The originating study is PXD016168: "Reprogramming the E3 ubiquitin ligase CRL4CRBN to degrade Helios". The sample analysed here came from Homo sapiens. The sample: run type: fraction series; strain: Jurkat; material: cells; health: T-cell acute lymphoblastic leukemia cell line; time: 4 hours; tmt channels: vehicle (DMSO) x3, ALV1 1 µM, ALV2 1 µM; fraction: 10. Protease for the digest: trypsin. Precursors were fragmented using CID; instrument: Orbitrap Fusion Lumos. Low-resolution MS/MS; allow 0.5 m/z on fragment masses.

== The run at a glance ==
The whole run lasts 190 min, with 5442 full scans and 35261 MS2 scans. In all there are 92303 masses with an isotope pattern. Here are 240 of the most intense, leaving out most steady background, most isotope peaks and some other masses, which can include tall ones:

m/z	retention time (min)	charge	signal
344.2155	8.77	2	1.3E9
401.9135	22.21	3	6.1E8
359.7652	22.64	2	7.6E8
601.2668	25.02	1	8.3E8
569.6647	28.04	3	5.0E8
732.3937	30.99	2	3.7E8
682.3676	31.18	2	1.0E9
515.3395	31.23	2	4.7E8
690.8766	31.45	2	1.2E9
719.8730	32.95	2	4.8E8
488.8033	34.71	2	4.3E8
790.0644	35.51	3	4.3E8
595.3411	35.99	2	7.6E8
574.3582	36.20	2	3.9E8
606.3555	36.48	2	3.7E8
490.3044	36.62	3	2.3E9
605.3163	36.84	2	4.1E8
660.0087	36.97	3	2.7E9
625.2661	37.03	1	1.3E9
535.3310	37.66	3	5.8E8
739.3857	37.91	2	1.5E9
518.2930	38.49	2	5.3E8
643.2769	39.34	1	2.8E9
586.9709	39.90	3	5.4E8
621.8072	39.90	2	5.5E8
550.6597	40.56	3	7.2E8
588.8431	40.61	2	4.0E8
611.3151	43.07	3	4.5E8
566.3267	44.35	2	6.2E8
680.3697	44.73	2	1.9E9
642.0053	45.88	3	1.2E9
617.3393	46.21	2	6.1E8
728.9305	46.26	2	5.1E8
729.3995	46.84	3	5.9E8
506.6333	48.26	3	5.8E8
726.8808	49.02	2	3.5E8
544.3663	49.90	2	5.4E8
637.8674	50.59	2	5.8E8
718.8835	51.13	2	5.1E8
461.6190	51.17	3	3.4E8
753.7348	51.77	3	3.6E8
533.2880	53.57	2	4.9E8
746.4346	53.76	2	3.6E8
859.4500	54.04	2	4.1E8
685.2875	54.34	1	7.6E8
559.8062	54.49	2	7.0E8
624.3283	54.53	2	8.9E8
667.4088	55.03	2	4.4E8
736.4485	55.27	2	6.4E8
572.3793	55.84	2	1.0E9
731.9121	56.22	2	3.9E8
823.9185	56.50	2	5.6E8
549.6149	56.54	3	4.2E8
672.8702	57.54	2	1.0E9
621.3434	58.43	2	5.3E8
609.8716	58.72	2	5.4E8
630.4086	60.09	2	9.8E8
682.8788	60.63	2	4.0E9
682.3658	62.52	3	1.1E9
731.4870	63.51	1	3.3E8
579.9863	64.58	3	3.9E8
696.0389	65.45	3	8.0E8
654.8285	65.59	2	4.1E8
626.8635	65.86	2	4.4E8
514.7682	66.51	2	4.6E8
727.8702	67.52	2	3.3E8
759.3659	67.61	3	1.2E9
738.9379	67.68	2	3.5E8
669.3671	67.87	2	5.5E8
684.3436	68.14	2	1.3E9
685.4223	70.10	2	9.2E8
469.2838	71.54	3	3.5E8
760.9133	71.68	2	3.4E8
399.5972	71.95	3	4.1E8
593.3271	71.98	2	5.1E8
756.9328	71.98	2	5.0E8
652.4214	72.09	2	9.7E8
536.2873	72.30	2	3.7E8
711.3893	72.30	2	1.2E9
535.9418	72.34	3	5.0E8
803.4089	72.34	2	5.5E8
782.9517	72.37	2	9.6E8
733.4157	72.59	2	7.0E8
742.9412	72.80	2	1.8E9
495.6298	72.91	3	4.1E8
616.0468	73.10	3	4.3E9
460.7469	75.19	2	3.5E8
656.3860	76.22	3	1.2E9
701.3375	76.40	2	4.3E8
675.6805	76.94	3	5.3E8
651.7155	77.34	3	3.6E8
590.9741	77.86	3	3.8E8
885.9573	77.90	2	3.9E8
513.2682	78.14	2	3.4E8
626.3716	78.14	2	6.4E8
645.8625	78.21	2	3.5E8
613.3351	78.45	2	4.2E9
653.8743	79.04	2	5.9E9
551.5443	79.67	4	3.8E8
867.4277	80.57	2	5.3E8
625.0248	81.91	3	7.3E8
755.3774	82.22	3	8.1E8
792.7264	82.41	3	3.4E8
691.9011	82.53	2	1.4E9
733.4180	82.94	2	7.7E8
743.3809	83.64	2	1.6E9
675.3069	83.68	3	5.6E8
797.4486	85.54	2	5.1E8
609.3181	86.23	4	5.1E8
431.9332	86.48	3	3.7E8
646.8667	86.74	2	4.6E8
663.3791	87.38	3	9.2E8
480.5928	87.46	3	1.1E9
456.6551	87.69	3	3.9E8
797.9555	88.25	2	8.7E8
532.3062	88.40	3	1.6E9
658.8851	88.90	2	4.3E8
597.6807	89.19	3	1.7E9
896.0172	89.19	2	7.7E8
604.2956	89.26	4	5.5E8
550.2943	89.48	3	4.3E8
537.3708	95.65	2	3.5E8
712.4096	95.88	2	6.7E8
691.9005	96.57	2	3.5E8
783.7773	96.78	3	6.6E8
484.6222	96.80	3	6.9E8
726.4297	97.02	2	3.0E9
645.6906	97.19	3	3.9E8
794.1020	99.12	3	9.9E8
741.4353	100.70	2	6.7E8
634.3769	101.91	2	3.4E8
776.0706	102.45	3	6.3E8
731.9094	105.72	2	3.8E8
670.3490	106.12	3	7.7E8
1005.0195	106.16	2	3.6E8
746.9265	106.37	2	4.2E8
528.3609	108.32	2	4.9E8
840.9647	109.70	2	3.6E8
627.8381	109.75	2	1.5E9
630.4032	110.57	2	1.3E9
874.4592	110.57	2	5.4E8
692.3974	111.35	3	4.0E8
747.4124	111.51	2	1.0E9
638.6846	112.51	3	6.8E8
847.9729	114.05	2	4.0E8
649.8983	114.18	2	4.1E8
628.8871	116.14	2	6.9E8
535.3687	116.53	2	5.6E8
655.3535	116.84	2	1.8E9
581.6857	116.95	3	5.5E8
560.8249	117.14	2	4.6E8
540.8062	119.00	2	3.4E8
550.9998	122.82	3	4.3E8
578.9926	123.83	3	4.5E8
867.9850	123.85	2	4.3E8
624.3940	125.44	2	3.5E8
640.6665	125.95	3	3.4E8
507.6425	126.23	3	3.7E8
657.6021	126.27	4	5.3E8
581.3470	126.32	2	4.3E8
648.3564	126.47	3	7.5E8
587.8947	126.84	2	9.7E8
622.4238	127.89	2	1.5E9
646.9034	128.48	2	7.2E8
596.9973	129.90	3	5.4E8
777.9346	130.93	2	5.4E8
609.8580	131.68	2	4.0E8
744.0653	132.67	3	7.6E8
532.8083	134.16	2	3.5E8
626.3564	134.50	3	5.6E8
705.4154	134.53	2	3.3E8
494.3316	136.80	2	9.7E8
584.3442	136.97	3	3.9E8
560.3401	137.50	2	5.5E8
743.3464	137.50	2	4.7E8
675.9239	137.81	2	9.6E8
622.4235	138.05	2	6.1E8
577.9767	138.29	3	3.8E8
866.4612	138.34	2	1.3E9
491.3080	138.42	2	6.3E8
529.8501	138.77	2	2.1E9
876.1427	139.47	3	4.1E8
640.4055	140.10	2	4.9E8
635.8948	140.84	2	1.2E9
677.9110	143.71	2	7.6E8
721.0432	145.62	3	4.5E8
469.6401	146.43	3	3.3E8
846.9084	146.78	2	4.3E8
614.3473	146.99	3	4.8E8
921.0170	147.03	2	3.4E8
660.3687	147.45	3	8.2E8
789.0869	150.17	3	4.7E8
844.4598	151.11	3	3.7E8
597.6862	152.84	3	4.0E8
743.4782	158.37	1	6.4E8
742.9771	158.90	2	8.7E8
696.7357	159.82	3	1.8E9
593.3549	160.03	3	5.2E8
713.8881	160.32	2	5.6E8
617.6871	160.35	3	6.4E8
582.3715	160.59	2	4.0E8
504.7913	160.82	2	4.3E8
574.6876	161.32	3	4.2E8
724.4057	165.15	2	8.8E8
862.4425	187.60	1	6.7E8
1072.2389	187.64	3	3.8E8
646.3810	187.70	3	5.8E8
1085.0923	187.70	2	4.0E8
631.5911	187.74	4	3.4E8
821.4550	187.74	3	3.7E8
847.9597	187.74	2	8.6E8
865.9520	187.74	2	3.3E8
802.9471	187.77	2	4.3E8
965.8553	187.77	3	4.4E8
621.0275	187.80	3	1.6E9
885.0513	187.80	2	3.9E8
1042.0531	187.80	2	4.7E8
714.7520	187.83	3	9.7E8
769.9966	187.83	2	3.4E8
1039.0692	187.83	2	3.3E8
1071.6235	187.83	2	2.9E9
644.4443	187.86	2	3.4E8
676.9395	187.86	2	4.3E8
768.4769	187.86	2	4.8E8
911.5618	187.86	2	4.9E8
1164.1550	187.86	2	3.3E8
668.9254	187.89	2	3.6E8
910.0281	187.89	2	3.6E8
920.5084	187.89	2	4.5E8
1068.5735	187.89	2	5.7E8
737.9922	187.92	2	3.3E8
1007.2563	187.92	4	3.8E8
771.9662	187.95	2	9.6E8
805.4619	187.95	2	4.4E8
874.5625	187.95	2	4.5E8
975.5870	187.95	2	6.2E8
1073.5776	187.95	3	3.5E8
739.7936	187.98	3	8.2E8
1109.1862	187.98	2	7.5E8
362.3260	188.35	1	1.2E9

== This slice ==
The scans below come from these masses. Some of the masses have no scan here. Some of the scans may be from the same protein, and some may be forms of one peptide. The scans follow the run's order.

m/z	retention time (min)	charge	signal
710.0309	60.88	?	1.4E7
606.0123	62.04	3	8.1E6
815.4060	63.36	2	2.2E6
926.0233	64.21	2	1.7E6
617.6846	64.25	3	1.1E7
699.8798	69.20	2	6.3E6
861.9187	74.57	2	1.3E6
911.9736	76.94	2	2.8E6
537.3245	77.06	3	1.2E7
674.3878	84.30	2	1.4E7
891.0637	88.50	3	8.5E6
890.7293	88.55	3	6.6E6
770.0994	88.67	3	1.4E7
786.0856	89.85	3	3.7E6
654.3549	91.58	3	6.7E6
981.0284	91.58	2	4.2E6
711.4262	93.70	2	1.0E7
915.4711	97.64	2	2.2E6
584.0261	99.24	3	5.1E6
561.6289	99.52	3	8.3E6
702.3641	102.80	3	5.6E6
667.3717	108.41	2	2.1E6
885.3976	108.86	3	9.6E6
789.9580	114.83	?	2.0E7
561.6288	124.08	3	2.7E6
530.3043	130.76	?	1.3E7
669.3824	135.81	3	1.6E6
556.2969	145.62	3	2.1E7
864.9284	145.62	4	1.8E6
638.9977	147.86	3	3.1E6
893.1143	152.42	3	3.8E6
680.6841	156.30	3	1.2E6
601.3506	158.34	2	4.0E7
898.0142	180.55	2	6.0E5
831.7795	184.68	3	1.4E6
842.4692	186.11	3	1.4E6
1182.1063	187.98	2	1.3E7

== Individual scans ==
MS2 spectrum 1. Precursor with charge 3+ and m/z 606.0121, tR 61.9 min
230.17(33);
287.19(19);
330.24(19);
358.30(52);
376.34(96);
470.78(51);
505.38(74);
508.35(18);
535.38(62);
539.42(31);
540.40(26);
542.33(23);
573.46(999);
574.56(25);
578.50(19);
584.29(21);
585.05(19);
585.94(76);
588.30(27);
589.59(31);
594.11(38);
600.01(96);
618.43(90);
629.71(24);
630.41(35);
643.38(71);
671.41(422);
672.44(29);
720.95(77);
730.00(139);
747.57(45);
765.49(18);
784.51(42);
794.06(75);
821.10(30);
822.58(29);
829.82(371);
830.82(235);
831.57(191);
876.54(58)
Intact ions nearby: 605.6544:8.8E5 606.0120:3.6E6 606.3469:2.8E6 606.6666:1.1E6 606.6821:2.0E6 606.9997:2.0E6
Explained peaks:
* 330.24 = a2
* 376.34 = y1
* 470.78 = b7++
* 505.38 = y2
* 535.38 = b8++
* 542.33 = b4
* 573.46 = y7++
* 600.01 = b9++
* 618.43 = y3
* 643.38 = a5
* 671.41 = b5
* 730.00 = y10++
* 747.57 = y4
* 784.51 = b6
* 876.54 = y5
Match: (tmt)-GAPSEIREELEK(tmt) 99%

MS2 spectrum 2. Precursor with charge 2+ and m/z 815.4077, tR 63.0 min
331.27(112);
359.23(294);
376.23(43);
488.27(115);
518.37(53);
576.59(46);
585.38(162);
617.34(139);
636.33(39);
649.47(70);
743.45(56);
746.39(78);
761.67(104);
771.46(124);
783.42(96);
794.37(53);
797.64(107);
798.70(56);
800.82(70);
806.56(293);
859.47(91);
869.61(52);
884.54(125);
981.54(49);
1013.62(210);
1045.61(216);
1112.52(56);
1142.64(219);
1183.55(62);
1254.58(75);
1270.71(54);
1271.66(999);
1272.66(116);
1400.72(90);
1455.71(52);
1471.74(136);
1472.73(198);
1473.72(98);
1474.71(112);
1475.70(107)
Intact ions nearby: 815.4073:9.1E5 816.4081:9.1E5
Explained peaks:
* 331.27 = a1
* 359.23 = b1
* 488.27 = y4
* 585.38 = b3
* 617.34 = y5
* 636.33 = y10++
* 743.45 = a4
* 746.39 = y6
* 771.46 = b4
* 806.56 = precursor-H2O++
* 859.47 = y7
* 884.54 = b5
* 1013.62 = b6
* 1045.61 = y8
* 1142.64 = b7
* 1254.58 = y10-NH3
* 1270.71 = b8
* 1271.66 = y10
* 1272.66 = y10 M+1
* 1455.71 = b10
Match: (tmt)-Q(deam)PEWLEEQQGR 99%

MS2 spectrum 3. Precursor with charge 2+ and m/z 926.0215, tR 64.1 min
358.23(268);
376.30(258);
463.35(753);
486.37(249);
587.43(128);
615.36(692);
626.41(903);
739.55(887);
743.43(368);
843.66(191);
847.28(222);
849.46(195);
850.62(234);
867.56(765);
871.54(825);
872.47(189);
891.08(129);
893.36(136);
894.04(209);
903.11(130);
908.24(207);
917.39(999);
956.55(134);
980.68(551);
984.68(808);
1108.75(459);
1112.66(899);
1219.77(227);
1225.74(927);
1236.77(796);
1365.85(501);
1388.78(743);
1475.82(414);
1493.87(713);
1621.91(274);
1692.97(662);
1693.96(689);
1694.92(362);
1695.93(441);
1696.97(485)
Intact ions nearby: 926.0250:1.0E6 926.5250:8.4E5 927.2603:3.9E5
Explained peaks:
* 358.23 = b1
* 376.30 = y1
* 463.35 = y2
* 486.37 = b2
* 587.43 = a3
* 615.36 = b3
* 626.41 = y3
* 739.55 = y4
* 743.43 = b4
* 849.46 = y5-H2O
* 850.62 = y5-NH3
* 867.56 = y5
* 871.54 = b5
* 872.47 = b5 M+1
* 917.39 = precursor-H2O++
* 956.55 = a6
* 980.68 = y6
* 984.68 = b6
* 1108.75 = y7
* 1112.66 = b7
* 1219.77 = y8-NH3
* 1225.74 = b8
* 1236.77 = y8
* 1365.85 = y9
* 1388.78 = b9
* 1475.82 = b10
* 1493.87 = y10
Match: (tmt)-QQEQQLQLYSK(tmt) 99%

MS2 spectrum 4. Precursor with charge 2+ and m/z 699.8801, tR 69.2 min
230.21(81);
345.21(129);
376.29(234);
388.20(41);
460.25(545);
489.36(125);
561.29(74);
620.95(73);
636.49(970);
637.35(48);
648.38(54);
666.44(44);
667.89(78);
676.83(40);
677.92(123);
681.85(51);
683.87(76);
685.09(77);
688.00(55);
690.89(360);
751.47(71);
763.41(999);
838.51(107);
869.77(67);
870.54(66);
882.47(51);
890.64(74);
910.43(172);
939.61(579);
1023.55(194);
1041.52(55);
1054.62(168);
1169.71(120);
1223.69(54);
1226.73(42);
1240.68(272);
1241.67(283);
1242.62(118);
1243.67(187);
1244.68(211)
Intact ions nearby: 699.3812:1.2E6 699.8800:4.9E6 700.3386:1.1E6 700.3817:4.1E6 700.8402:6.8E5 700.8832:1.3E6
Explained peaks:
* 345.21 = b1
* 376.29 = y1
* 460.25 = b2
* 489.36 = y2
* 561.29 = b3
* 636.49 = y3
* 637.35 = y3 M+1
* 648.38 = b4
* 690.89 = precursor-H2O++
* 751.47 = y4
* 763.41 = b5
* 838.51 = y5
* 882.47 = a6
* 910.43 = b6
* 939.61 = y6
* 1023.55 = b7
* 1054.62 = y7
Match: (tmt)-DDTSDFLK(tmt) 99%

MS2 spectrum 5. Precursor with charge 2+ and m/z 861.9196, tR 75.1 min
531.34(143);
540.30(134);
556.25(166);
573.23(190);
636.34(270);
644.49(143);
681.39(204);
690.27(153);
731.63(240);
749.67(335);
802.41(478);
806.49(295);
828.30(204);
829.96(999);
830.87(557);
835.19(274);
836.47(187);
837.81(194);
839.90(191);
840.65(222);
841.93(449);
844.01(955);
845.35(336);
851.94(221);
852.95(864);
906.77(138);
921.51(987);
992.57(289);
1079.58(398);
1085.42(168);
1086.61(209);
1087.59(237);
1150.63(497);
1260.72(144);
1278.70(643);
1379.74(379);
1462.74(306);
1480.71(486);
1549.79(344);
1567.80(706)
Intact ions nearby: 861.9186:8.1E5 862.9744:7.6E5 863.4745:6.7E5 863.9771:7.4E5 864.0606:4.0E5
Explained peaks:
* 556.25 = y5-NH3
* 573.23 = y5
* 636.34 = b3
* 644.49 = y6
* 802.41 = y8
* 806.49 = b5
* 852.95 = precursor-H2O++
* 921.51 = b6
* 992.57 = b7
* 1079.58 = b8
* 1087.59 = y11
* 1150.63 = b9
* 1260.72 = b10-H2O
* 1278.70 = b10
* 1379.74 = b11
* 1462.74 = b12-H2O
* 1480.71 = b12
* 1549.79 = b13-H2O
* 1567.80 = b13
Match: (tmt)-GYWGLDASAQTTSH 99%

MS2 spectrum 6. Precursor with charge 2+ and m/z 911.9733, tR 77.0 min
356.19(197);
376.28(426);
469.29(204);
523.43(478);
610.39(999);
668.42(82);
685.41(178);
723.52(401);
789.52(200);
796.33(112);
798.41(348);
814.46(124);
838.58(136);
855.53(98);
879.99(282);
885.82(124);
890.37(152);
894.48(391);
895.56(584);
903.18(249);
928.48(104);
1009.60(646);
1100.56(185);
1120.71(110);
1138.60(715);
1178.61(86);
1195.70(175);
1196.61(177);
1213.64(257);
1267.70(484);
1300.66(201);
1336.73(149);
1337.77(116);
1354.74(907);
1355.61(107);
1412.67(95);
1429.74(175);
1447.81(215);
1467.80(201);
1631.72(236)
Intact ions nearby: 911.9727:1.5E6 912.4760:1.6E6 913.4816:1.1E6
Explained peaks:
* 356.19 = b3
* 376.28 = y1
* 469.29 = b4
* 523.43 = y2
* 610.39 = y3
* 668.42 = b6-NH3
* 685.41 = b6
* 723.52 = y4
* 789.52 = y12-H2O++
* 798.41 = y12++
* 814.46 = b7
* 838.58 = y5
* 855.53 = y13++
* 895.56 = y6
* 903.18 = precursor-H2O++
* 928.48 = b8
* 1009.60 = y7
* 1100.56 = b10
* 1120.71 = y8-H2O
* 1138.60 = y8
* 1195.70 = b11-H2O
* 1196.61 = b11-NH3
* 1213.64 = b11
* 1267.70 = y9
* 1300.66 = b12
* 1336.73 = y10-H2O
* 1337.77 = y10-H2O M+1
* 1354.74 = y10
* 1355.61 = y10 M+1
* 1429.74 = b13-H2O
* 1447.81 = b13
* 1467.80 = y11
Match: INQLSEENGDLSFK(tmt) 99%

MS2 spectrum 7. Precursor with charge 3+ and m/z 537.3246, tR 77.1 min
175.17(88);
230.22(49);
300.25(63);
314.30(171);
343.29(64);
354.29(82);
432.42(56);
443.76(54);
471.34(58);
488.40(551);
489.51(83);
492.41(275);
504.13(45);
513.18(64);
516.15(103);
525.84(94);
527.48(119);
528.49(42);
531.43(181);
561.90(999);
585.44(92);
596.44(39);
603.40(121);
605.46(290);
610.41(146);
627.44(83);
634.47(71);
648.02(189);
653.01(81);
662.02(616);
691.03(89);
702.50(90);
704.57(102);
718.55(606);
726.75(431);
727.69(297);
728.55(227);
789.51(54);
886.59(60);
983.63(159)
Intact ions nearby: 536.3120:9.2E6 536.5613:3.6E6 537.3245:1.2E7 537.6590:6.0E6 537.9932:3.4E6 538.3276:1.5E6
Explained peaks:
* 175.17 = y1
* 314.30 = b3++
* 343.29 = b1
* 443.76 = y8++
* 488.40 = y4
* 489.51 = y4 M+1
* 492.41 = y9++
* 531.43 = precursor-H2O+++
* 561.90 = b8++
* 585.44 = y5-H2O
* 596.44 = b9-H2O++
* 603.40 = y5
* 605.46 = b9++
* 610.41 = b3-NH3
* 627.44 = b3
* 634.47 = y11++
* 653.01 = b10-H2O++
* 662.02 = b10++
* 702.50 = y6
* 718.55 = b11++
* 789.51 = y7
* 886.59 = y8
* 983.63 = y9
Match: (tmt)-LQRPPSVDSIIR 99%

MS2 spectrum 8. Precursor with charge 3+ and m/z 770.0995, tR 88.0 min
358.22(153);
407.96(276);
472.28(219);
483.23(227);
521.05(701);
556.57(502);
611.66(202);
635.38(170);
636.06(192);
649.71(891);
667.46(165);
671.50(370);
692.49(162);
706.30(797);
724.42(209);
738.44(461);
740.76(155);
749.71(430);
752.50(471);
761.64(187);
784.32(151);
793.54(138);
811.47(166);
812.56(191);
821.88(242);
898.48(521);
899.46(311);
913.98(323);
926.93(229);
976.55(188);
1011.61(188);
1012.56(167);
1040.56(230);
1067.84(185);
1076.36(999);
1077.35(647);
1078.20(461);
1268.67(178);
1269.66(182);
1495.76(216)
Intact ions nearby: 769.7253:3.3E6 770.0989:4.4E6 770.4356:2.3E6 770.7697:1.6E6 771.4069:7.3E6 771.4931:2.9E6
Explained peaks:
* 358.22 = b1
* 407.96 = b3++
* 483.23 = y5
* 521.05 = b5++
* 556.57 = b6++
* 649.71 = b7++
* 667.46 = y7
* 706.30 = b8++ or y8-H2O
* 724.42 = y8
* 749.71 = b9++
* 784.32 = b10-H2O++ or b10-NH3++
* 811.47 = y9
* 812.56 = b11-H2O++
* 821.88 = b11++
* 898.48 = y10
* 899.46 = y10 M+1
* 913.98 = b13++
* 926.93 = y16++
* 1011.61 = y11
* 1040.56 = b5
* 1067.84 = b17++
* 1268.67 = y13
Match: (tmt)-QVK(tmt)PEAWLSSGPSPGPGR 99%

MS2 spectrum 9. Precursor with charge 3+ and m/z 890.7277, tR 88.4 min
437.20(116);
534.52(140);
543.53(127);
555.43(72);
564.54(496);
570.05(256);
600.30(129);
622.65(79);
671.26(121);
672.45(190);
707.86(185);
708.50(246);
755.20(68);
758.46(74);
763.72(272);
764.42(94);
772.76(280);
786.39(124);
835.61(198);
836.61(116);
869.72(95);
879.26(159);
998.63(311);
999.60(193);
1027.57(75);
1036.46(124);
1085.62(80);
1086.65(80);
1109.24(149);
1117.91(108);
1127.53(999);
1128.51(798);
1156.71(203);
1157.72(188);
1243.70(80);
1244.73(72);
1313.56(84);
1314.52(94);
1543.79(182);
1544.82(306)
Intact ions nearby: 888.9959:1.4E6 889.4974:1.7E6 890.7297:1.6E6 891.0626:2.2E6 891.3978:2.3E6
Explained peaks:
* 437.20 = y3
* 543.53 = b3
* 555.43 = y9-H2O++
* 564.54 = y9++
* 600.30 = y4
* 622.65 = b9++
* 671.26 = y5
* 672.45 = b4
* 707.86 = b11++
* 763.72 = b12-H2O++
* 772.76 = b12++
* 786.39 = y6
* 835.61 = b5
* 836.61 = b5 M+1
* 869.72 = b14-H2O++
* 998.63 = b6
* 999.60 = b6 M+1
* 1036.46 = b17++
* 1085.62 = b7
* 1117.91 = b18++
* 1127.53 = y9
* 1128.51 = y9 M+1
* 1156.71 = b8
* 1157.72 = b8 M+1
* 1243.70 = b9
* 1244.73 = b9 M+1
* 1313.56 = y11
* 1543.79 = b12
Match: (tmt)-TVIEYYSASNGEPDEDAYDM(ox)R 99%

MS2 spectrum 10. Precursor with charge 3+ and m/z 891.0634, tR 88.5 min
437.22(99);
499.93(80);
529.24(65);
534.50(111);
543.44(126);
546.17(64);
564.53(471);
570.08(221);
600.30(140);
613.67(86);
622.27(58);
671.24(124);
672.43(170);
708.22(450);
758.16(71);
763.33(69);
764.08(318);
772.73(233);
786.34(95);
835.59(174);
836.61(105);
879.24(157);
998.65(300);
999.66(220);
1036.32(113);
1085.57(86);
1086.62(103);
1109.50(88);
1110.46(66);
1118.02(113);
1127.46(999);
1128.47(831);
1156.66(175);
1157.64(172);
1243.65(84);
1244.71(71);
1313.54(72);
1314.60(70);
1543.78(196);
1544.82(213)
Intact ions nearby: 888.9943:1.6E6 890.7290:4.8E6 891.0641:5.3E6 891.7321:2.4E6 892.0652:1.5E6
Explained peaks:
* 437.22 = y3
* 499.93 = b6++
* 543.44 = b3
* 564.53 = y9++
* 600.30 = y4
* 622.27 = b9++
* 671.24 = y5
* 672.43 = b4
* 708.22 = b11++
* 758.16 = y13++
* 763.33 = b12-H2O++
* 772.73 = b12++
* 786.34 = y6
* 835.59 = b5
* 836.61 = b5 M+1
* 998.65 = b6
* 999.66 = b6 M+1
* 1036.32 = b17++
* 1085.57 = b7
* 1109.50 = y9-H2O
* 1127.46 = y9
* 1128.47 = y9 M+1
* 1156.66 = b8
* 1243.65 = b9
* 1244.71 = b9 M+1
* 1313.54 = y11
* 1314.60 = y11 M+1
* 1543.78 = b12
* 1544.82 = b12 M+1
Match: (tmt)-TVIEYYSASNGEPDEDAYDM(ox)R via the M+1 peak 85% / (tmt)-TVIEYYSASN(deam)GEPDEDAYDM(ox)R 15%
Deamidation and a 13C precursor both add about 1 Da.

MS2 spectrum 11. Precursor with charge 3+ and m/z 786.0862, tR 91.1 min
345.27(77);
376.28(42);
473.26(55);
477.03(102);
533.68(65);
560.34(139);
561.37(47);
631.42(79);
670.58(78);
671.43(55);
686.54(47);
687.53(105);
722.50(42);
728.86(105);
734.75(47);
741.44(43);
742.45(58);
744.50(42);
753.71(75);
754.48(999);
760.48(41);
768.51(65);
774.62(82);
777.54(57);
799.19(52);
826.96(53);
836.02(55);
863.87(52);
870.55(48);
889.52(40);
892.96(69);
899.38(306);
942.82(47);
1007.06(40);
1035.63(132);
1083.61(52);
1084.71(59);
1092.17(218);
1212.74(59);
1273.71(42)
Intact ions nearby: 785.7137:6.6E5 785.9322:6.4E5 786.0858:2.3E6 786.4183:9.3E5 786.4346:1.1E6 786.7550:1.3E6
Explained peaks:
* 345.27 = y3
* 473.26 = y4
* 560.34 = y5
* 561.37 = y5 M+1
* 631.42 = y6
* 741.44 = y7-H2O
* 870.55 = b6
* 899.38 = b14++
* 1084.71 = b8
* 1212.74 = b9
Match: (tmt)-Q(deam)AQLAQTLQQQEQASQGLR 50% / (tmt)-QAQLAQTLQQQEQ(deam)ASQGLR 10% / (tmt)-QAQ(deam)LAQTLQQQEQASQGLR 10% / (tmt)-QAQLAQTLQ(deam)QQEQASQGLR 5%
The doubt is over which residue is modified.

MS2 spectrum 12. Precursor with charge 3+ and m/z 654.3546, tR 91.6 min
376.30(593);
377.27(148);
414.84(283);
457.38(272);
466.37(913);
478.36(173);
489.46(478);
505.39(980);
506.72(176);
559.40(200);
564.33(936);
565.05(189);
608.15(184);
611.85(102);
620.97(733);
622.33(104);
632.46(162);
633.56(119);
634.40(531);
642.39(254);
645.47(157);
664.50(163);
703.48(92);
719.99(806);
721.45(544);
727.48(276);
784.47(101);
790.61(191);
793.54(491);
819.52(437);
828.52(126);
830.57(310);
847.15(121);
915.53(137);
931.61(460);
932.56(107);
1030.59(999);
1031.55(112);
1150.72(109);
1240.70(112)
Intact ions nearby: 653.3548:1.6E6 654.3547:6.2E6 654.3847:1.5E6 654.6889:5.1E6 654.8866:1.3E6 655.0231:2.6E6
Explained peaks:
* 376.30 = y1
* 377.27 = y1 M+1
* 414.84 = b6++
* 466.37 = y6++
* 505.39 = y2
* 506.72 = b8-H2O++
* 559.40 = b3
* 564.33 = b9++
* 611.85 = b10-H2O++
* 620.97 = b10++
* 634.40 = y3
* 664.50 = b11++
* 703.48 = y4-H2O
* 719.99 = b12-H2O++
* 721.45 = y4
* 727.48 = b5
* 784.47 = b13-H2O++
* 793.54 = b13++
* 828.52 = b6
* 915.53 = b7
* 931.61 = y6
* 932.56 = y6 M+1
* 1030.59 = b8
* 1031.55 = b8 M+1
* 1240.70 = b10
Match: (tmt)-LDTPATSDPLSEEK(tmt) 99%

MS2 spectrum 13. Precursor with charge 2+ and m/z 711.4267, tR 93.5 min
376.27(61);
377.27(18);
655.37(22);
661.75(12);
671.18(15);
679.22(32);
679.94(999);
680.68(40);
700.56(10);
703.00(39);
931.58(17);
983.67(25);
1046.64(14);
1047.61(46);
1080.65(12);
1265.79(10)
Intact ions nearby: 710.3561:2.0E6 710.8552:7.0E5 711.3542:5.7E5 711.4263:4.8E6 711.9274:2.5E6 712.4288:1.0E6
Explained peaks:
* 376.27 = y1
* 377.27 = y1 M+1
* 1046.64 = b7
Match: (tmt)-IM(ox)TLNDIK(tmt) 60% / (tmt)-FNDVLEVK(tmt) 5%
The evidence is split between these peptides.

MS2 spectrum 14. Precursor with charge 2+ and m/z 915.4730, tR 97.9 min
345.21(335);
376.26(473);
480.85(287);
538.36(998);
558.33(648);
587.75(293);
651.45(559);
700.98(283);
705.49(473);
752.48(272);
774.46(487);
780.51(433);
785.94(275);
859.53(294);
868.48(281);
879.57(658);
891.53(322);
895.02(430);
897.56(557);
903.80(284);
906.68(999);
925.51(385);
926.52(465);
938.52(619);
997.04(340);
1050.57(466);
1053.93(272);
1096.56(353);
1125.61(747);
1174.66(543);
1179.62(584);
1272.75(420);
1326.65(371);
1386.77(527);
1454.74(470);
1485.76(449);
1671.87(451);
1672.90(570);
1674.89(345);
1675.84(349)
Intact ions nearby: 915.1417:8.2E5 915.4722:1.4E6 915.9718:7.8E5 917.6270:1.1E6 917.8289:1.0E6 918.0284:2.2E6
Explained peaks:
* 345.21 = b1
* 376.26 = y1
* 558.33 = b3
* 651.45 = y3
* 705.49 = b4
* 774.46 = b5-H2O
* 780.51 = y4
* 906.68 = precursor-H2O++
* 1050.57 = b7
* 1125.61 = y7
* 1179.62 = b8
* 1272.75 = y8
* 1326.65 = b9
* 1386.77 = y9
* 1454.74 = b10
* 1485.76 = y10
Match: (tmt)-DVNFSEEEFQK(tmt) 99%

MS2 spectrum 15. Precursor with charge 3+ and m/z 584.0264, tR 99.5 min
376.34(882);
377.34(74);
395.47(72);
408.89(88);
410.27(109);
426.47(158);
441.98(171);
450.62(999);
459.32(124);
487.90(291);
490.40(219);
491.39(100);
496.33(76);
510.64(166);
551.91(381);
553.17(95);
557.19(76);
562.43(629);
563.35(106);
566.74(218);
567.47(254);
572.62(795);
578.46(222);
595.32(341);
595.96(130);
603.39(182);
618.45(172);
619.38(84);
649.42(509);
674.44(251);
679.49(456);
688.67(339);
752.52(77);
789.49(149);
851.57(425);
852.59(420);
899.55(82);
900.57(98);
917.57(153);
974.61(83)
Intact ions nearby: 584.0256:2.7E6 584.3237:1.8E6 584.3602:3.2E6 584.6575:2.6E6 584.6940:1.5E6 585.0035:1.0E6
Explained peaks:
* 376.34 = y1
* 377.34 = y1 M+1
* 426.47 = b6++
* 450.62 = y6++
* 490.40 = y2
* 510.64 = b8++
* 578.46 = precursor-H2O+++
* 618.45 = y3
* 619.38 = y3 M+1
* 752.52 = b5
* 851.57 = b6
* 899.55 = y6
Match: (tmt)-QPSPIVPALQNK(tmt) 90%

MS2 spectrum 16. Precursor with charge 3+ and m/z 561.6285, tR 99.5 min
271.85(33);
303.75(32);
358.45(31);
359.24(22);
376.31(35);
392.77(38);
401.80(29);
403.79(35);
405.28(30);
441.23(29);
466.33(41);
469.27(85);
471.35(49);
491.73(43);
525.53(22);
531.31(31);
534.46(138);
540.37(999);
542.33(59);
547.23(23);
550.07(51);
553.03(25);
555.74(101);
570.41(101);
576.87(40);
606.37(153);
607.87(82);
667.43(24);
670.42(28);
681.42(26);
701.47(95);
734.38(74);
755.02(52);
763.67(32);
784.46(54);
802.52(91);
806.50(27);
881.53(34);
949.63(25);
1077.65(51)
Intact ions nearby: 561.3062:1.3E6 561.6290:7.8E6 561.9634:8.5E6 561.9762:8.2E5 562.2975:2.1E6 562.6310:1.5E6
Explained peaks:
* 303.75 = y4++
* 392.77 = b5-H2O++
* 401.80 = b5++
* 441.23 = y6++
* 466.33 = b6-H2O++
* 469.27 = y3
* 471.35 = b2
* 491.73 = y7++
* 542.33 = a3
* 555.74 = precursor-H2O+++
* 570.41 = b3
* 606.37 = y4
* 607.87 = b8++
* 681.42 = b9++
* 701.47 = b4
* 734.38 = y5
* 755.02 = b10++
* 784.46 = b5-H2O
* 802.52 = b5
* 881.53 = y6
* 949.63 = b6
* 1077.65 = b7
Match: (tmt)-QLVMTFQHFM(ox)R 99%

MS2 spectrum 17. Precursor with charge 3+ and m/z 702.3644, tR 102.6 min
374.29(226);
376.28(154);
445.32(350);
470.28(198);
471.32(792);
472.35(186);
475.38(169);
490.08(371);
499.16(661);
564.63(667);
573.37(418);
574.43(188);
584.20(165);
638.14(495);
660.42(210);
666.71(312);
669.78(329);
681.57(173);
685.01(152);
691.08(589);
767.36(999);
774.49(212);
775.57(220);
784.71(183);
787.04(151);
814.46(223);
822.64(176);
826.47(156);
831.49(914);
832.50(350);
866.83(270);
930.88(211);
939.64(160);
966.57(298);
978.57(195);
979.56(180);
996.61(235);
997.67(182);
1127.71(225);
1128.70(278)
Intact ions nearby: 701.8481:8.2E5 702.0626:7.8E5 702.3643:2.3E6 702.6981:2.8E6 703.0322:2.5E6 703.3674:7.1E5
Explained peaks:
* 374.29 = y3
* 445.32 = y4
* 471.32 = b2
* 472.35 = b2 M+1
* 490.08 = y10++
* 564.63 = b9++
* 573.37 = y6
* 574.43 = y6 M+1
* 584.20 = y12++
* 638.14 = b10++
* 660.42 = y7
* 666.71 = b11++
* 767.36 = b13++
* 774.49 = y8
* 814.46 = y9-NH3
* 826.47 = b6
* 831.49 = y9
* 832.50 = y9 M+1
* 866.83 = b16++
* 930.88 = b17++
* 939.64 = b7
* 978.57 = y10
* 996.61 = b8
* 997.67 = b8 M+1
* 1127.71 = b9
Match: (tmt)-QIPSGNLGMFGNSGAAQAR 99%

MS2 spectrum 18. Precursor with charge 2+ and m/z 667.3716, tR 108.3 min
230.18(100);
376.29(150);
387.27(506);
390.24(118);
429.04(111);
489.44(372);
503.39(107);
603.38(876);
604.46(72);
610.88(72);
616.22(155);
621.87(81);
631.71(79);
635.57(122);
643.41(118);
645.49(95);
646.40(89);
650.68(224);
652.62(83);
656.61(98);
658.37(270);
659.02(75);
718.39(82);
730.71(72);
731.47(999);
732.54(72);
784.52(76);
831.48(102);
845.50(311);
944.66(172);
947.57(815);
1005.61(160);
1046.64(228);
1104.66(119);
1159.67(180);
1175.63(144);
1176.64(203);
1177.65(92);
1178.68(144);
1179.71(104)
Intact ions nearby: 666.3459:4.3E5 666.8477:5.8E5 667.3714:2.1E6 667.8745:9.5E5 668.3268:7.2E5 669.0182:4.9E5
Explained peaks:
* 387.27 = y3
* 390.24 = b1
* 503.39 = b2
* 603.38 = y5
* 604.46 = y5 M+1
* 658.37 = precursor-H2O++
* 718.39 = y6
* 731.47 = b4
* 732.54 = b4 M+1
* 831.48 = y7
* 944.66 = y8
* 947.57 = b6
* 1046.64 = b7
* 1159.67 = b8
Match: (tmt)-C(cam)LLDTDVLR 99%

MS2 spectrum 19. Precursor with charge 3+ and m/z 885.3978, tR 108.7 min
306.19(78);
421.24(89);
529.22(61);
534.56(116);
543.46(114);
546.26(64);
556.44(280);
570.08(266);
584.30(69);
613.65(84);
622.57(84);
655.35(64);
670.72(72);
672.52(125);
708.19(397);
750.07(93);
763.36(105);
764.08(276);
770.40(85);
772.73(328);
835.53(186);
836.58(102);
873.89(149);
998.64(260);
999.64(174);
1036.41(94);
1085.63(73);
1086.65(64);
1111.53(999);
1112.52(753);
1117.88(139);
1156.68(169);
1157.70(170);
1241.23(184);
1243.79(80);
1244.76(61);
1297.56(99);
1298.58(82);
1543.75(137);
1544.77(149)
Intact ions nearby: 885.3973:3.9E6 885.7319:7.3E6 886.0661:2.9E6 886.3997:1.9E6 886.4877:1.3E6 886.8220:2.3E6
Compared with scan 9, this peptide measures about 15.99 Da lighter. Shared peaks include scan 9's b8, b9, b9++, b11++, b12, b12++, b17++ and b18++. Shifted by that mass: scan 9's y3 to 421.24, y4 to 584.30, y5 to 655.35, y6 to 770.40, y9 to 1111.53.
Explained peaks:
* 306.19 = y2
* 421.24 = y3
* 543.46 = b3
* 556.44 = y9++
* 584.30 = y4
* 622.57 = b9++
* 655.35 = y5
* 672.52 = b4
* 708.19 = b11++
* 750.07 = y13++
* 763.36 = b12-H2O++
* 770.40 = y6
* 772.73 = b12++
* 835.53 = b5
* 836.58 = b5 M+1
* 998.64 = b6
* 999.64 = b6 M+1
* 1036.41 = b17++
* 1085.63 = b7
* 1111.53 = y9
* 1112.52 = y9 M+1
* 1117.88 = b18++
* 1156.68 = b8
* 1243.79 = b9
* 1244.76 = b9 M+1
* 1297.56 = y11
* 1298.58 = y11 M+1
* 1543.75 = b12
* 1544.77 = b12 M+1
Match: (tmt)-TVIEYYSASNGEPDEDAYDMR 99%

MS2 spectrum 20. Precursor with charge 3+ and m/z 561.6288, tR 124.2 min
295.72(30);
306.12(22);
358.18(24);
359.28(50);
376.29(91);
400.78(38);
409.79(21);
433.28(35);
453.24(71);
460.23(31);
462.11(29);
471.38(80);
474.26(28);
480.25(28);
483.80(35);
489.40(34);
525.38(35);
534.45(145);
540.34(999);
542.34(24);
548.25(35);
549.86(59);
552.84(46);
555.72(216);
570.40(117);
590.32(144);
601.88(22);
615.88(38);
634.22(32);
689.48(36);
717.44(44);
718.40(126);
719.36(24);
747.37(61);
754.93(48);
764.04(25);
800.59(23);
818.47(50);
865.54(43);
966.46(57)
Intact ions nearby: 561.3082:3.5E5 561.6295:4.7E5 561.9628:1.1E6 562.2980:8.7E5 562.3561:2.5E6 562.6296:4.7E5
The same precursor as scan 16, but 25 min later. A modification may sit on another residue here, which would move the fragments between the two sites. Recurring here: scan 16's b2, b3 and b10++.
Explained peaks:
* 306.12 = y2
* 358.18 = b1
* 400.78 = b5-H2O++
* 409.79 = b5++
* 433.28 = y6++
* 453.24 = y3
* 471.38 = b2
* 542.34 = a3
* 555.72 = precursor-H2O+++
* 570.40 = b3
* 590.32 = y4
* 615.88 = b8++
* 717.44 = b4
* 718.40 = y5
* 719.36 = y5 M+1
* 754.93 = b10++
* 818.47 = b5
* 865.54 = y6
* 966.46 = y7
Match: (tmt)-QLVM(ox)TFQHFMR 99%

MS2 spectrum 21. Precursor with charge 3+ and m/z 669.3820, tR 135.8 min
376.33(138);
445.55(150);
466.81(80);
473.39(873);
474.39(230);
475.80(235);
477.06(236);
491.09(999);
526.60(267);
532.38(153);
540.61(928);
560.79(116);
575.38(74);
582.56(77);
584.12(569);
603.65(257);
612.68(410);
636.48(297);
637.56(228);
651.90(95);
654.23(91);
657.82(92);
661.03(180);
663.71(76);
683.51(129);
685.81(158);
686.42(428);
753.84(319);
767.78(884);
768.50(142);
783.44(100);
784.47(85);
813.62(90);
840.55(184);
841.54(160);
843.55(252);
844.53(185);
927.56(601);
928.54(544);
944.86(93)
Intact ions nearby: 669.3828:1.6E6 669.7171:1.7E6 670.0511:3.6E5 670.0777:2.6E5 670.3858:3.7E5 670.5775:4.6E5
Explained peaks:
* 376.33 = y1
* 473.39 = y2
* 474.39 = y2 M+1
* 491.09 = b6++
* 540.61 = b7++
* 582.56 = y8++
* 584.12 = b8++
* 612.68 = b9++
* 636.48 = y3
* 663.71 = precursor-H2O+++
* 683.51 = b4
* 685.81 = b10++
* 767.78 = b11++
* 768.50 = y11++
* 783.44 = y4
* 840.55 = y5
* 843.55 = b5
* 927.56 = y6
Match: (tmt)-LQLVC(cam)HVSGFYPK(tmt) 99%

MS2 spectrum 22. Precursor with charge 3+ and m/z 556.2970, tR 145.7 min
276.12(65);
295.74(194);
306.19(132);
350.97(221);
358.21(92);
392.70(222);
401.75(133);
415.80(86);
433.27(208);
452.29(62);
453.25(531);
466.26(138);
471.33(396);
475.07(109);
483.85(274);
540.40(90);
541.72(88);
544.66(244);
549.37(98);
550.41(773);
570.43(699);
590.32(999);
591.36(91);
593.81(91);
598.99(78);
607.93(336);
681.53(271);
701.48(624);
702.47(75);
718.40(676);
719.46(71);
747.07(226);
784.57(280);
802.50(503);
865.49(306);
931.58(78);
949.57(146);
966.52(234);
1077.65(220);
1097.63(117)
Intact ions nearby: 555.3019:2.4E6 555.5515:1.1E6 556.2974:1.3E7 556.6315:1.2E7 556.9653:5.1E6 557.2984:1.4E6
Against scan 16, this peptide measures about 15.99 Da lighter. The peaks in common include that scan's b3, b4, b5, b5++, b6, b7, b8++ and b9++. Moved by the same mass, divided by the ion's charge: scan 16's b10++ to 747.07, y3 to 453.25, y4 to 590.32, y4++ to 295.74, y5 to 718.40.
Explained peaks:
* 295.74 = y4++
* 306.19 = y2
* 358.21 = b1
* 392.70 = b5-H2O++
* 401.75 = b5++
* 433.27 = y6++
* 453.25 = y3
* 466.26 = b6-H2O++
* 471.33 = b2
* 483.85 = y7++
* 540.40 = y8-H2O++
* 549.37 = y8++
* 550.41 = precursor-H2O+++
* 570.43 = b3
* 590.32 = y4
* 591.36 = y4 M+1
* 607.93 = b8++
* 681.53 = b9++
* 701.48 = b4
* 702.47 = b4 M+1
* 718.40 = y5
* 719.46 = y5 M+1
* 747.07 = b10++
* 802.50 = b5
* 865.49 = y6
* 931.58 = b6-H2O
* 949.57 = b6
* 966.52 = y7
* 1077.65 = b7
* 1097.63 = y8
Match: (tmt)-QLVMTFQHFMR 99%

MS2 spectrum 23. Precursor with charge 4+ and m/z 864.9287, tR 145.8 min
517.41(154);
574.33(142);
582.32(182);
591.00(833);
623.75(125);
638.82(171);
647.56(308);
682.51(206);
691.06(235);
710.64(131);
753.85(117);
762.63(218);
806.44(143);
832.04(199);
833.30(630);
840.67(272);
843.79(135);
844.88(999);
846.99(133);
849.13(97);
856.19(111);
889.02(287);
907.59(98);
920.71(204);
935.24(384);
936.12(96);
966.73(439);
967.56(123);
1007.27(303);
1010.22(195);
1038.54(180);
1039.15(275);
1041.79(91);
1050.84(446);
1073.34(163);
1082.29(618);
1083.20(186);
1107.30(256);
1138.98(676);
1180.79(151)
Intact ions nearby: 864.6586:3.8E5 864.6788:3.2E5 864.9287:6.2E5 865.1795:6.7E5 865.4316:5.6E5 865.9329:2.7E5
Explained peaks:
* 574.33 = b4
* 591.00 = b10++
* 647.56 = b11++
* 806.44 = y6
* 846.99 = b16++
* 907.59 = y7
* 966.73 = y17++
* 1039.15 = y19++
* 1082.29 = y20++
* 1138.98 = y21++
Match: (tmt)-VASSSSGNNFLSGSPASPM(ox)GDILQTPQFQMR 90%

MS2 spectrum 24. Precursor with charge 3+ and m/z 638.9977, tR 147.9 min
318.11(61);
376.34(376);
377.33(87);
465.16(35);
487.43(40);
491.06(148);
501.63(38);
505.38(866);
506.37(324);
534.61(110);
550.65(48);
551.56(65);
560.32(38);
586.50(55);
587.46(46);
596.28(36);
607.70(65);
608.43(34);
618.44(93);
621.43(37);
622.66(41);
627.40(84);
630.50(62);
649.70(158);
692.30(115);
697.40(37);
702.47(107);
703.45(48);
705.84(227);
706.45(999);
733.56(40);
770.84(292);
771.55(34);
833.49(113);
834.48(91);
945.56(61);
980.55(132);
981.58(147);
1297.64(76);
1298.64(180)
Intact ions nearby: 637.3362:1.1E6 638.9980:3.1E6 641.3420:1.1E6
Explained peaks:
* 376.34 = y1
* 377.33 = y1 M+1
* 487.43 = y2-H2O
* 491.06 = b6++
* 505.38 = y2
* 506.37 = y2 M+1
* 534.61 = b7++
* 618.44 = y3
* 649.70 = b9++
* 702.47 = b4
* 703.45 = b4 M+1
* 705.84 = b10++
* 733.56 = y4
* 833.49 = b5
* 980.55 = b6
* 1297.64 = b9
Match: (tmt)-ETLEMFSDDIEK(tmt) 99%

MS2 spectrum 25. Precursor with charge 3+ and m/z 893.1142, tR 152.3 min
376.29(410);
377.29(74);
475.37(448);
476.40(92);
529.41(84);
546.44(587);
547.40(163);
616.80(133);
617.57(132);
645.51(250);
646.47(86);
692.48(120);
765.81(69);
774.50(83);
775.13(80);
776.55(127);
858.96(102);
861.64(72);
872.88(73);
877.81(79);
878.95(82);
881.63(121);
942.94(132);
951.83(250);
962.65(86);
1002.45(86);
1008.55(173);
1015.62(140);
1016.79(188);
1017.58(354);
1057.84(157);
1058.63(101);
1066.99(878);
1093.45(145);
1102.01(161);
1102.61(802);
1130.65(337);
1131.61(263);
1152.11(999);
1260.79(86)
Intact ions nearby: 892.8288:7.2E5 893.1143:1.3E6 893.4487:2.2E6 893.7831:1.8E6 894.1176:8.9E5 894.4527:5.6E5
Explained peaks:
* 376.29 = y1
* 377.29 = y1 M+1
* 475.37 = y2
* 476.40 = y2 M+1
* 529.41 = b3
* 546.44 = y3
* 547.40 = y3 M+1
* 645.51 = y4
* 646.47 = y4 M+1
* 692.48 = b4
* 774.50 = y13++
* 776.55 = y5
* 877.81 = b14-H2O++
* 951.83 = b15++
* 962.65 = y7
* 1015.62 = b6
* 1102.01 = b18++
* 1130.65 = b7
Match: (tmt)-VSLYC(cam)YDPTNDGTGEMVAVK(tmt) 99%

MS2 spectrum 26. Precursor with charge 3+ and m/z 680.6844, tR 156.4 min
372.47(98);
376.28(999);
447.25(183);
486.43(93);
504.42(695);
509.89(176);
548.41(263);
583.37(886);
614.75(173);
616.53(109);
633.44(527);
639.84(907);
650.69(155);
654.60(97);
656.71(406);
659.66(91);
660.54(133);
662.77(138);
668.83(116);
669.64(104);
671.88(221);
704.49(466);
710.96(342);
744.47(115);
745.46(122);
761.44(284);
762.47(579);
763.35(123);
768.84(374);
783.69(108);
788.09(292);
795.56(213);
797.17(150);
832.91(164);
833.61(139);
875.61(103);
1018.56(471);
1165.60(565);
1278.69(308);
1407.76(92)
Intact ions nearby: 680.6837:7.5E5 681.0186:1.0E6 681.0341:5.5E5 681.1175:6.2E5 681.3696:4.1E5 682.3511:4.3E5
Explained peaks:
* 376.28 = y1
* 486.43 = y2-H2O
* 504.42 = y2
* 509.89 = b7++
* 583.37 = b8++
* 633.44 = y3
* 639.84 = b9++
* 704.49 = b10++
* 744.47 = y4-H2O
* 745.46 = y4-NH3
* 762.47 = y4
* 763.35 = y4 M+1
* 768.84 = b11++
* 832.91 = b12++
* 875.61 = y5
* 1018.56 = b7
* 1165.60 = b8
* 1278.69 = b9
* 1407.76 = b10
Match: (tmt)-MADNLDEFIEEQK(tmt) 99%

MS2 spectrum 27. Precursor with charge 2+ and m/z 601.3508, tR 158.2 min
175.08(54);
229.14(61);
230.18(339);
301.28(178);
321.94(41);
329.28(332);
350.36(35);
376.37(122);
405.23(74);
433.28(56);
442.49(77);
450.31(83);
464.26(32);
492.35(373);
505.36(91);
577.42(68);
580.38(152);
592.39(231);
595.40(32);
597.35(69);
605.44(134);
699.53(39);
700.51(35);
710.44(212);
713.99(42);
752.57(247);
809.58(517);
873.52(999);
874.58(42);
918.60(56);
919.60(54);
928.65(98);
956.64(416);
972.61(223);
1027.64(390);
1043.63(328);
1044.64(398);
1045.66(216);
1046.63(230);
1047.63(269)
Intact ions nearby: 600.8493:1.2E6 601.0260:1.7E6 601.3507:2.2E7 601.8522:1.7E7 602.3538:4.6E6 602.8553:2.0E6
Explained peaks:
* 175.08 = y1
* 229.14 = y2-NH3
* 301.28 = a1
* 329.28 = b1
* 433.28 = y4-NH3
* 450.31 = y4
* 464.26 = a2
* 492.35 = b2
* 577.42 = a3
* 580.38 = y5-NH3
* 592.39 = precursor-H2O++
* 597.35 = y5
* 605.44 = b3
* 710.44 = y6
* 752.57 = b4
* 809.58 = b5
* 873.52 = y7
* 874.58 = y7 M+1
* 928.65 = a6
* 956.64 = b6
* 1027.64 = b7
Match: (tmt)-VYIFGFAR 99%

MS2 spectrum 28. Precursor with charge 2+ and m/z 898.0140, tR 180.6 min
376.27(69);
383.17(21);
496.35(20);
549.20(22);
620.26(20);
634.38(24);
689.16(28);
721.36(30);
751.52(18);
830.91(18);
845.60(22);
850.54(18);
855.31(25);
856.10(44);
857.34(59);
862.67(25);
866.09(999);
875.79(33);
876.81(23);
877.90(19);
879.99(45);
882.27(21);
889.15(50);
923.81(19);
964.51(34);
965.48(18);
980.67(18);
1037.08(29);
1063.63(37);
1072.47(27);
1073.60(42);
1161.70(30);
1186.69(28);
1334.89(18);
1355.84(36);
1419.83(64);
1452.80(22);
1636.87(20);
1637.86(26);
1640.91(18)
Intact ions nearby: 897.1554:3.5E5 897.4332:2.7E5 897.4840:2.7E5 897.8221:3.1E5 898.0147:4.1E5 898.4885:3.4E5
Explained peaks:
* 376.27 = y1
* 634.38 = y9++
* 751.52 = y4
* 845.60 = b6
* 889.15 = precursor-H2O++
* 1063.63 = y7
* 1419.83 = b11
* 1452.80 = y11
Match: (tmt)-INAGM(ox)LAQFIDK(tmt) 90%

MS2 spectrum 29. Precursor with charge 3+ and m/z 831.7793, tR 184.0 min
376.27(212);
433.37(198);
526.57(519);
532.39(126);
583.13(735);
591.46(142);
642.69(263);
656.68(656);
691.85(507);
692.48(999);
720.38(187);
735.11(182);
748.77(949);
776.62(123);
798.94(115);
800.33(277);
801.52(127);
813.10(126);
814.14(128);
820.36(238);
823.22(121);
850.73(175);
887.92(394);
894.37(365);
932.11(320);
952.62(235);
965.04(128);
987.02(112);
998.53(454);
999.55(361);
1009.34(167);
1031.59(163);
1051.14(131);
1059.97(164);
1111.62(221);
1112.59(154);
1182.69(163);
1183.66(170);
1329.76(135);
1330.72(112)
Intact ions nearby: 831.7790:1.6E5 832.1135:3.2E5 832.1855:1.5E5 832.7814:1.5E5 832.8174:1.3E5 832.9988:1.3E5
Explained peaks:
* 376.27 = y1
* 526.57 = b7++
* 583.13 = b8++
* 591.46 = y3
* 656.68 = b9++ or y14+++
* 691.85 = b10++
* 720.38 = y4
* 748.77 = b11++
* 800.33 = b5
* 801.52 = b5 M+1
* 887.92 = b13++
* 998.53 = y6
* 999.55 = y6 M+1
* 1009.34 = b15++
* 1059.97 = b16++
* 1111.62 = y7
* 1112.59 = y7 M+1
* 1182.69 = y8
* 1329.76 = y9
* 1330.72 = y9 M+1
Match: (tmt)-ISPLC(cam)HNLFALYDENTK(tmt) 99%

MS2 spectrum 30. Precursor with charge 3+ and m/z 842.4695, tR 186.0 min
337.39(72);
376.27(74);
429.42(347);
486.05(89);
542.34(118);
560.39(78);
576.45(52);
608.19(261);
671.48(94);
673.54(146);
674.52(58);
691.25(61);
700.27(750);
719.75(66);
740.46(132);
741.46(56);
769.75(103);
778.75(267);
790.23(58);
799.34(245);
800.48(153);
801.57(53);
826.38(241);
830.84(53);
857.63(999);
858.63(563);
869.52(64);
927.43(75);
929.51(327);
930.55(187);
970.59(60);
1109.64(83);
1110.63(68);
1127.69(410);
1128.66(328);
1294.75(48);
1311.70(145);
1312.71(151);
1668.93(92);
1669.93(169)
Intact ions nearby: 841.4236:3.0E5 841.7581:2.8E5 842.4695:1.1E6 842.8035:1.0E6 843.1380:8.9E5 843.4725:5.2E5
Explained peaks:
* 337.39 = y4++
* 376.27 = y1
* 429.42 = y6++
* 486.05 = y7++
* 576.45 = y3
* 608.19 = y9++
* 671.48 = b5
* 673.54 = y4
* 674.52 = y4 M+1
* 700.27 = y11++
* 769.75 = b13-H2O++
* 778.75 = b13++
* 790.23 = y13-H2O++
* 799.34 = y13++
* 826.38 = b14-H2O++ or b14-NH3++
* 857.63 = y6
* 858.63 = y6 M+1
* 929.51 = b7
* 930.55 = b7 M+1
* 970.59 = y7
* 1109.64 = b9-H2O
* 1110.63 = b9-H2O M+1
* 1127.69 = b9
* 1128.66 = b9 M+1
* 1311.70 = b11
* 1668.93 = b14
Match: (tmt)-DGGLVEEPTPSPFLPSPSLK(tmt) 99%

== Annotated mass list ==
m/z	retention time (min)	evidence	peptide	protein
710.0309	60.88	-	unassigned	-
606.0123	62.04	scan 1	(tmt)-GAPSEIREELEK(tmt)	DIPK1A
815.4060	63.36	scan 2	(tmt)-Q(deam)PEWLEEQQGR	NUMA1
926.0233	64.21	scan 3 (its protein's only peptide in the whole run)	(tmt)-QQEQQLQLYSK(tmt)	NSMAF (rests on one peptide)
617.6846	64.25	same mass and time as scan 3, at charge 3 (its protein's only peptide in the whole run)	(tmt)-QQEQQLQLYSK(tmt)	NSMAF (rests on one peptide)
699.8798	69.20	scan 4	(tmt)-DDTSDFLK(tmt)	CSPP1
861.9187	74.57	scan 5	(tmt)-GYWGLDASAQTTSH	PCBP2
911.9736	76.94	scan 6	INQLSEENGDLSFK(tmt)	NUMA1
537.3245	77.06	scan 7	(tmt)-LQRPPSVDSIIR	CSPP1
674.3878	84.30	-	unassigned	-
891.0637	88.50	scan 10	(tmt)-TVIEYYSASNGEPDEDAYDM(ox)R via the M+1 peak	NAA20
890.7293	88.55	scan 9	(tmt)-TVIEYYSASNGEPDEDAYDM(ox)R	NAA20
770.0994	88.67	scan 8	(tmt)-QVK(tmt)PEAWLSSGPSPGPGR	CD1B
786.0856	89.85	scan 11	(tmt)-Q(deam)AQLAQTLQQQEQASQGLR (uncertain)	NUMA1, if the peptide is right
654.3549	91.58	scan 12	(tmt)-LDTPATSDPLSEEK(tmt)	RNF10
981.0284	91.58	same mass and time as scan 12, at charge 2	(tmt)-LDTPATSDPLSEEK(tmt)	RNF10
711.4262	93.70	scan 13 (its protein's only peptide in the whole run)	(tmt)-IM(ox)TLNDIK(tmt) (uncertain)	HERC6, if the peptide is right (rests on one peptide)
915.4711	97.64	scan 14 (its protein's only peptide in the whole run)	(tmt)-DVNFSEEEFQK(tmt)	RILPL1 (rests on one peptide)
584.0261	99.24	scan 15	(tmt)-QPSPIVPALQNK(tmt)	CSPP1
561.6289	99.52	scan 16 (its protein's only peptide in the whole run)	(tmt)-QLVMTFQHFM(ox)R	SMYD3 (rests on one peptide)
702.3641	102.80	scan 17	(tmt)-QIPSGNLGMFGNSGAAQAR	TNRC6C
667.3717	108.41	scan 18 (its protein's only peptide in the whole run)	(tmt)-C(cam)LLDTDVLR	MIB2 (rests on one peptide)
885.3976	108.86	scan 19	(tmt)-TVIEYYSASNGEPDEDAYDMR	NAA20
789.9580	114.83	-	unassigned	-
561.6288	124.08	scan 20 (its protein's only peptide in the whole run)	(tmt)-QLVM(ox)TFQHFMR	SMYD3 (rests on one peptide)
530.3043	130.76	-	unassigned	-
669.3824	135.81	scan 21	(tmt)-LQLVC(cam)HVSGFYPK(tmt)	CD1B (or a close relative)
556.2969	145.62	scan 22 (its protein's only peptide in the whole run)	(tmt)-QLVMTFQHFMR	SMYD3 (rests on one peptide)
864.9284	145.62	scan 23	(tmt)-VASSSSGNNFLSGSPASPM(ox)GDILQTPQFQMR	NUMA1
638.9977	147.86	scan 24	(tmt)-ETLEMFSDDIEK(tmt)	RNF10
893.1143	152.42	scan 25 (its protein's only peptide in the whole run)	(tmt)-VSLYC(cam)YDPTNDGTGEMVAVK(tmt)	TYK2 (rests on one peptide)
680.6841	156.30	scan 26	(tmt)-MADNLDEFIEEQK(tmt)	CSPP1
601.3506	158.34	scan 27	(tmt)-VYIFGFAR	CD1B
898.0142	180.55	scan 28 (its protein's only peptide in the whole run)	(tmt)-INAGM(ox)LAQFIDK(tmt)	RPA3 (rests on one peptide)
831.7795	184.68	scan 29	(tmt)-ISPLC(cam)HNLFALYDENTK(tmt)	JAK1
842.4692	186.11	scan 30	(tmt)-DGGLVEEPTPSPFLPSPSLK(tmt)	TNRC6C
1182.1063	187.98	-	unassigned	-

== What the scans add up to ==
- Scans 2, 6 and 23: 3 peptides of Nuclear mitotic apparatus protein 1 (NUMA1, Q14980). These scans cover residues 187-217, 313-326 and 948-958 of its 2115 residues. Scan 11 may belong here too.
- Scans 4, 7, 15 and 26: 4 peptides of Centrosome and spindle pole-associated protein 1 (CSPP1, Q1MSJ5). These scans cover residues 37-49, 880-891, 896-907 and 1085-1092 of its 1256 residues.
- Scans 8, 21 and 27: 3 peptides of T-cell surface glycoprotein CD1b (CD1B, P29016). These scans cover residues 90-97 and 202-232 of its 333 residues. 1 of the peptides could also come from a close relative.
- Scans 12 and 24: 2 peptides of E3 ubiquitin-protein ligase RNF10 (RNF10, Q8N5U6). These scans cover residues 588-599 and 776-789 of its 811 residues.
- Scans 17 and 30: 2 peptides of Trinucleotide repeat-containing gene 6C protein (TNRC6C, Q9HCJ0). These scans cover residues 1228-1247 and 1277-1295 of its 1936 residues.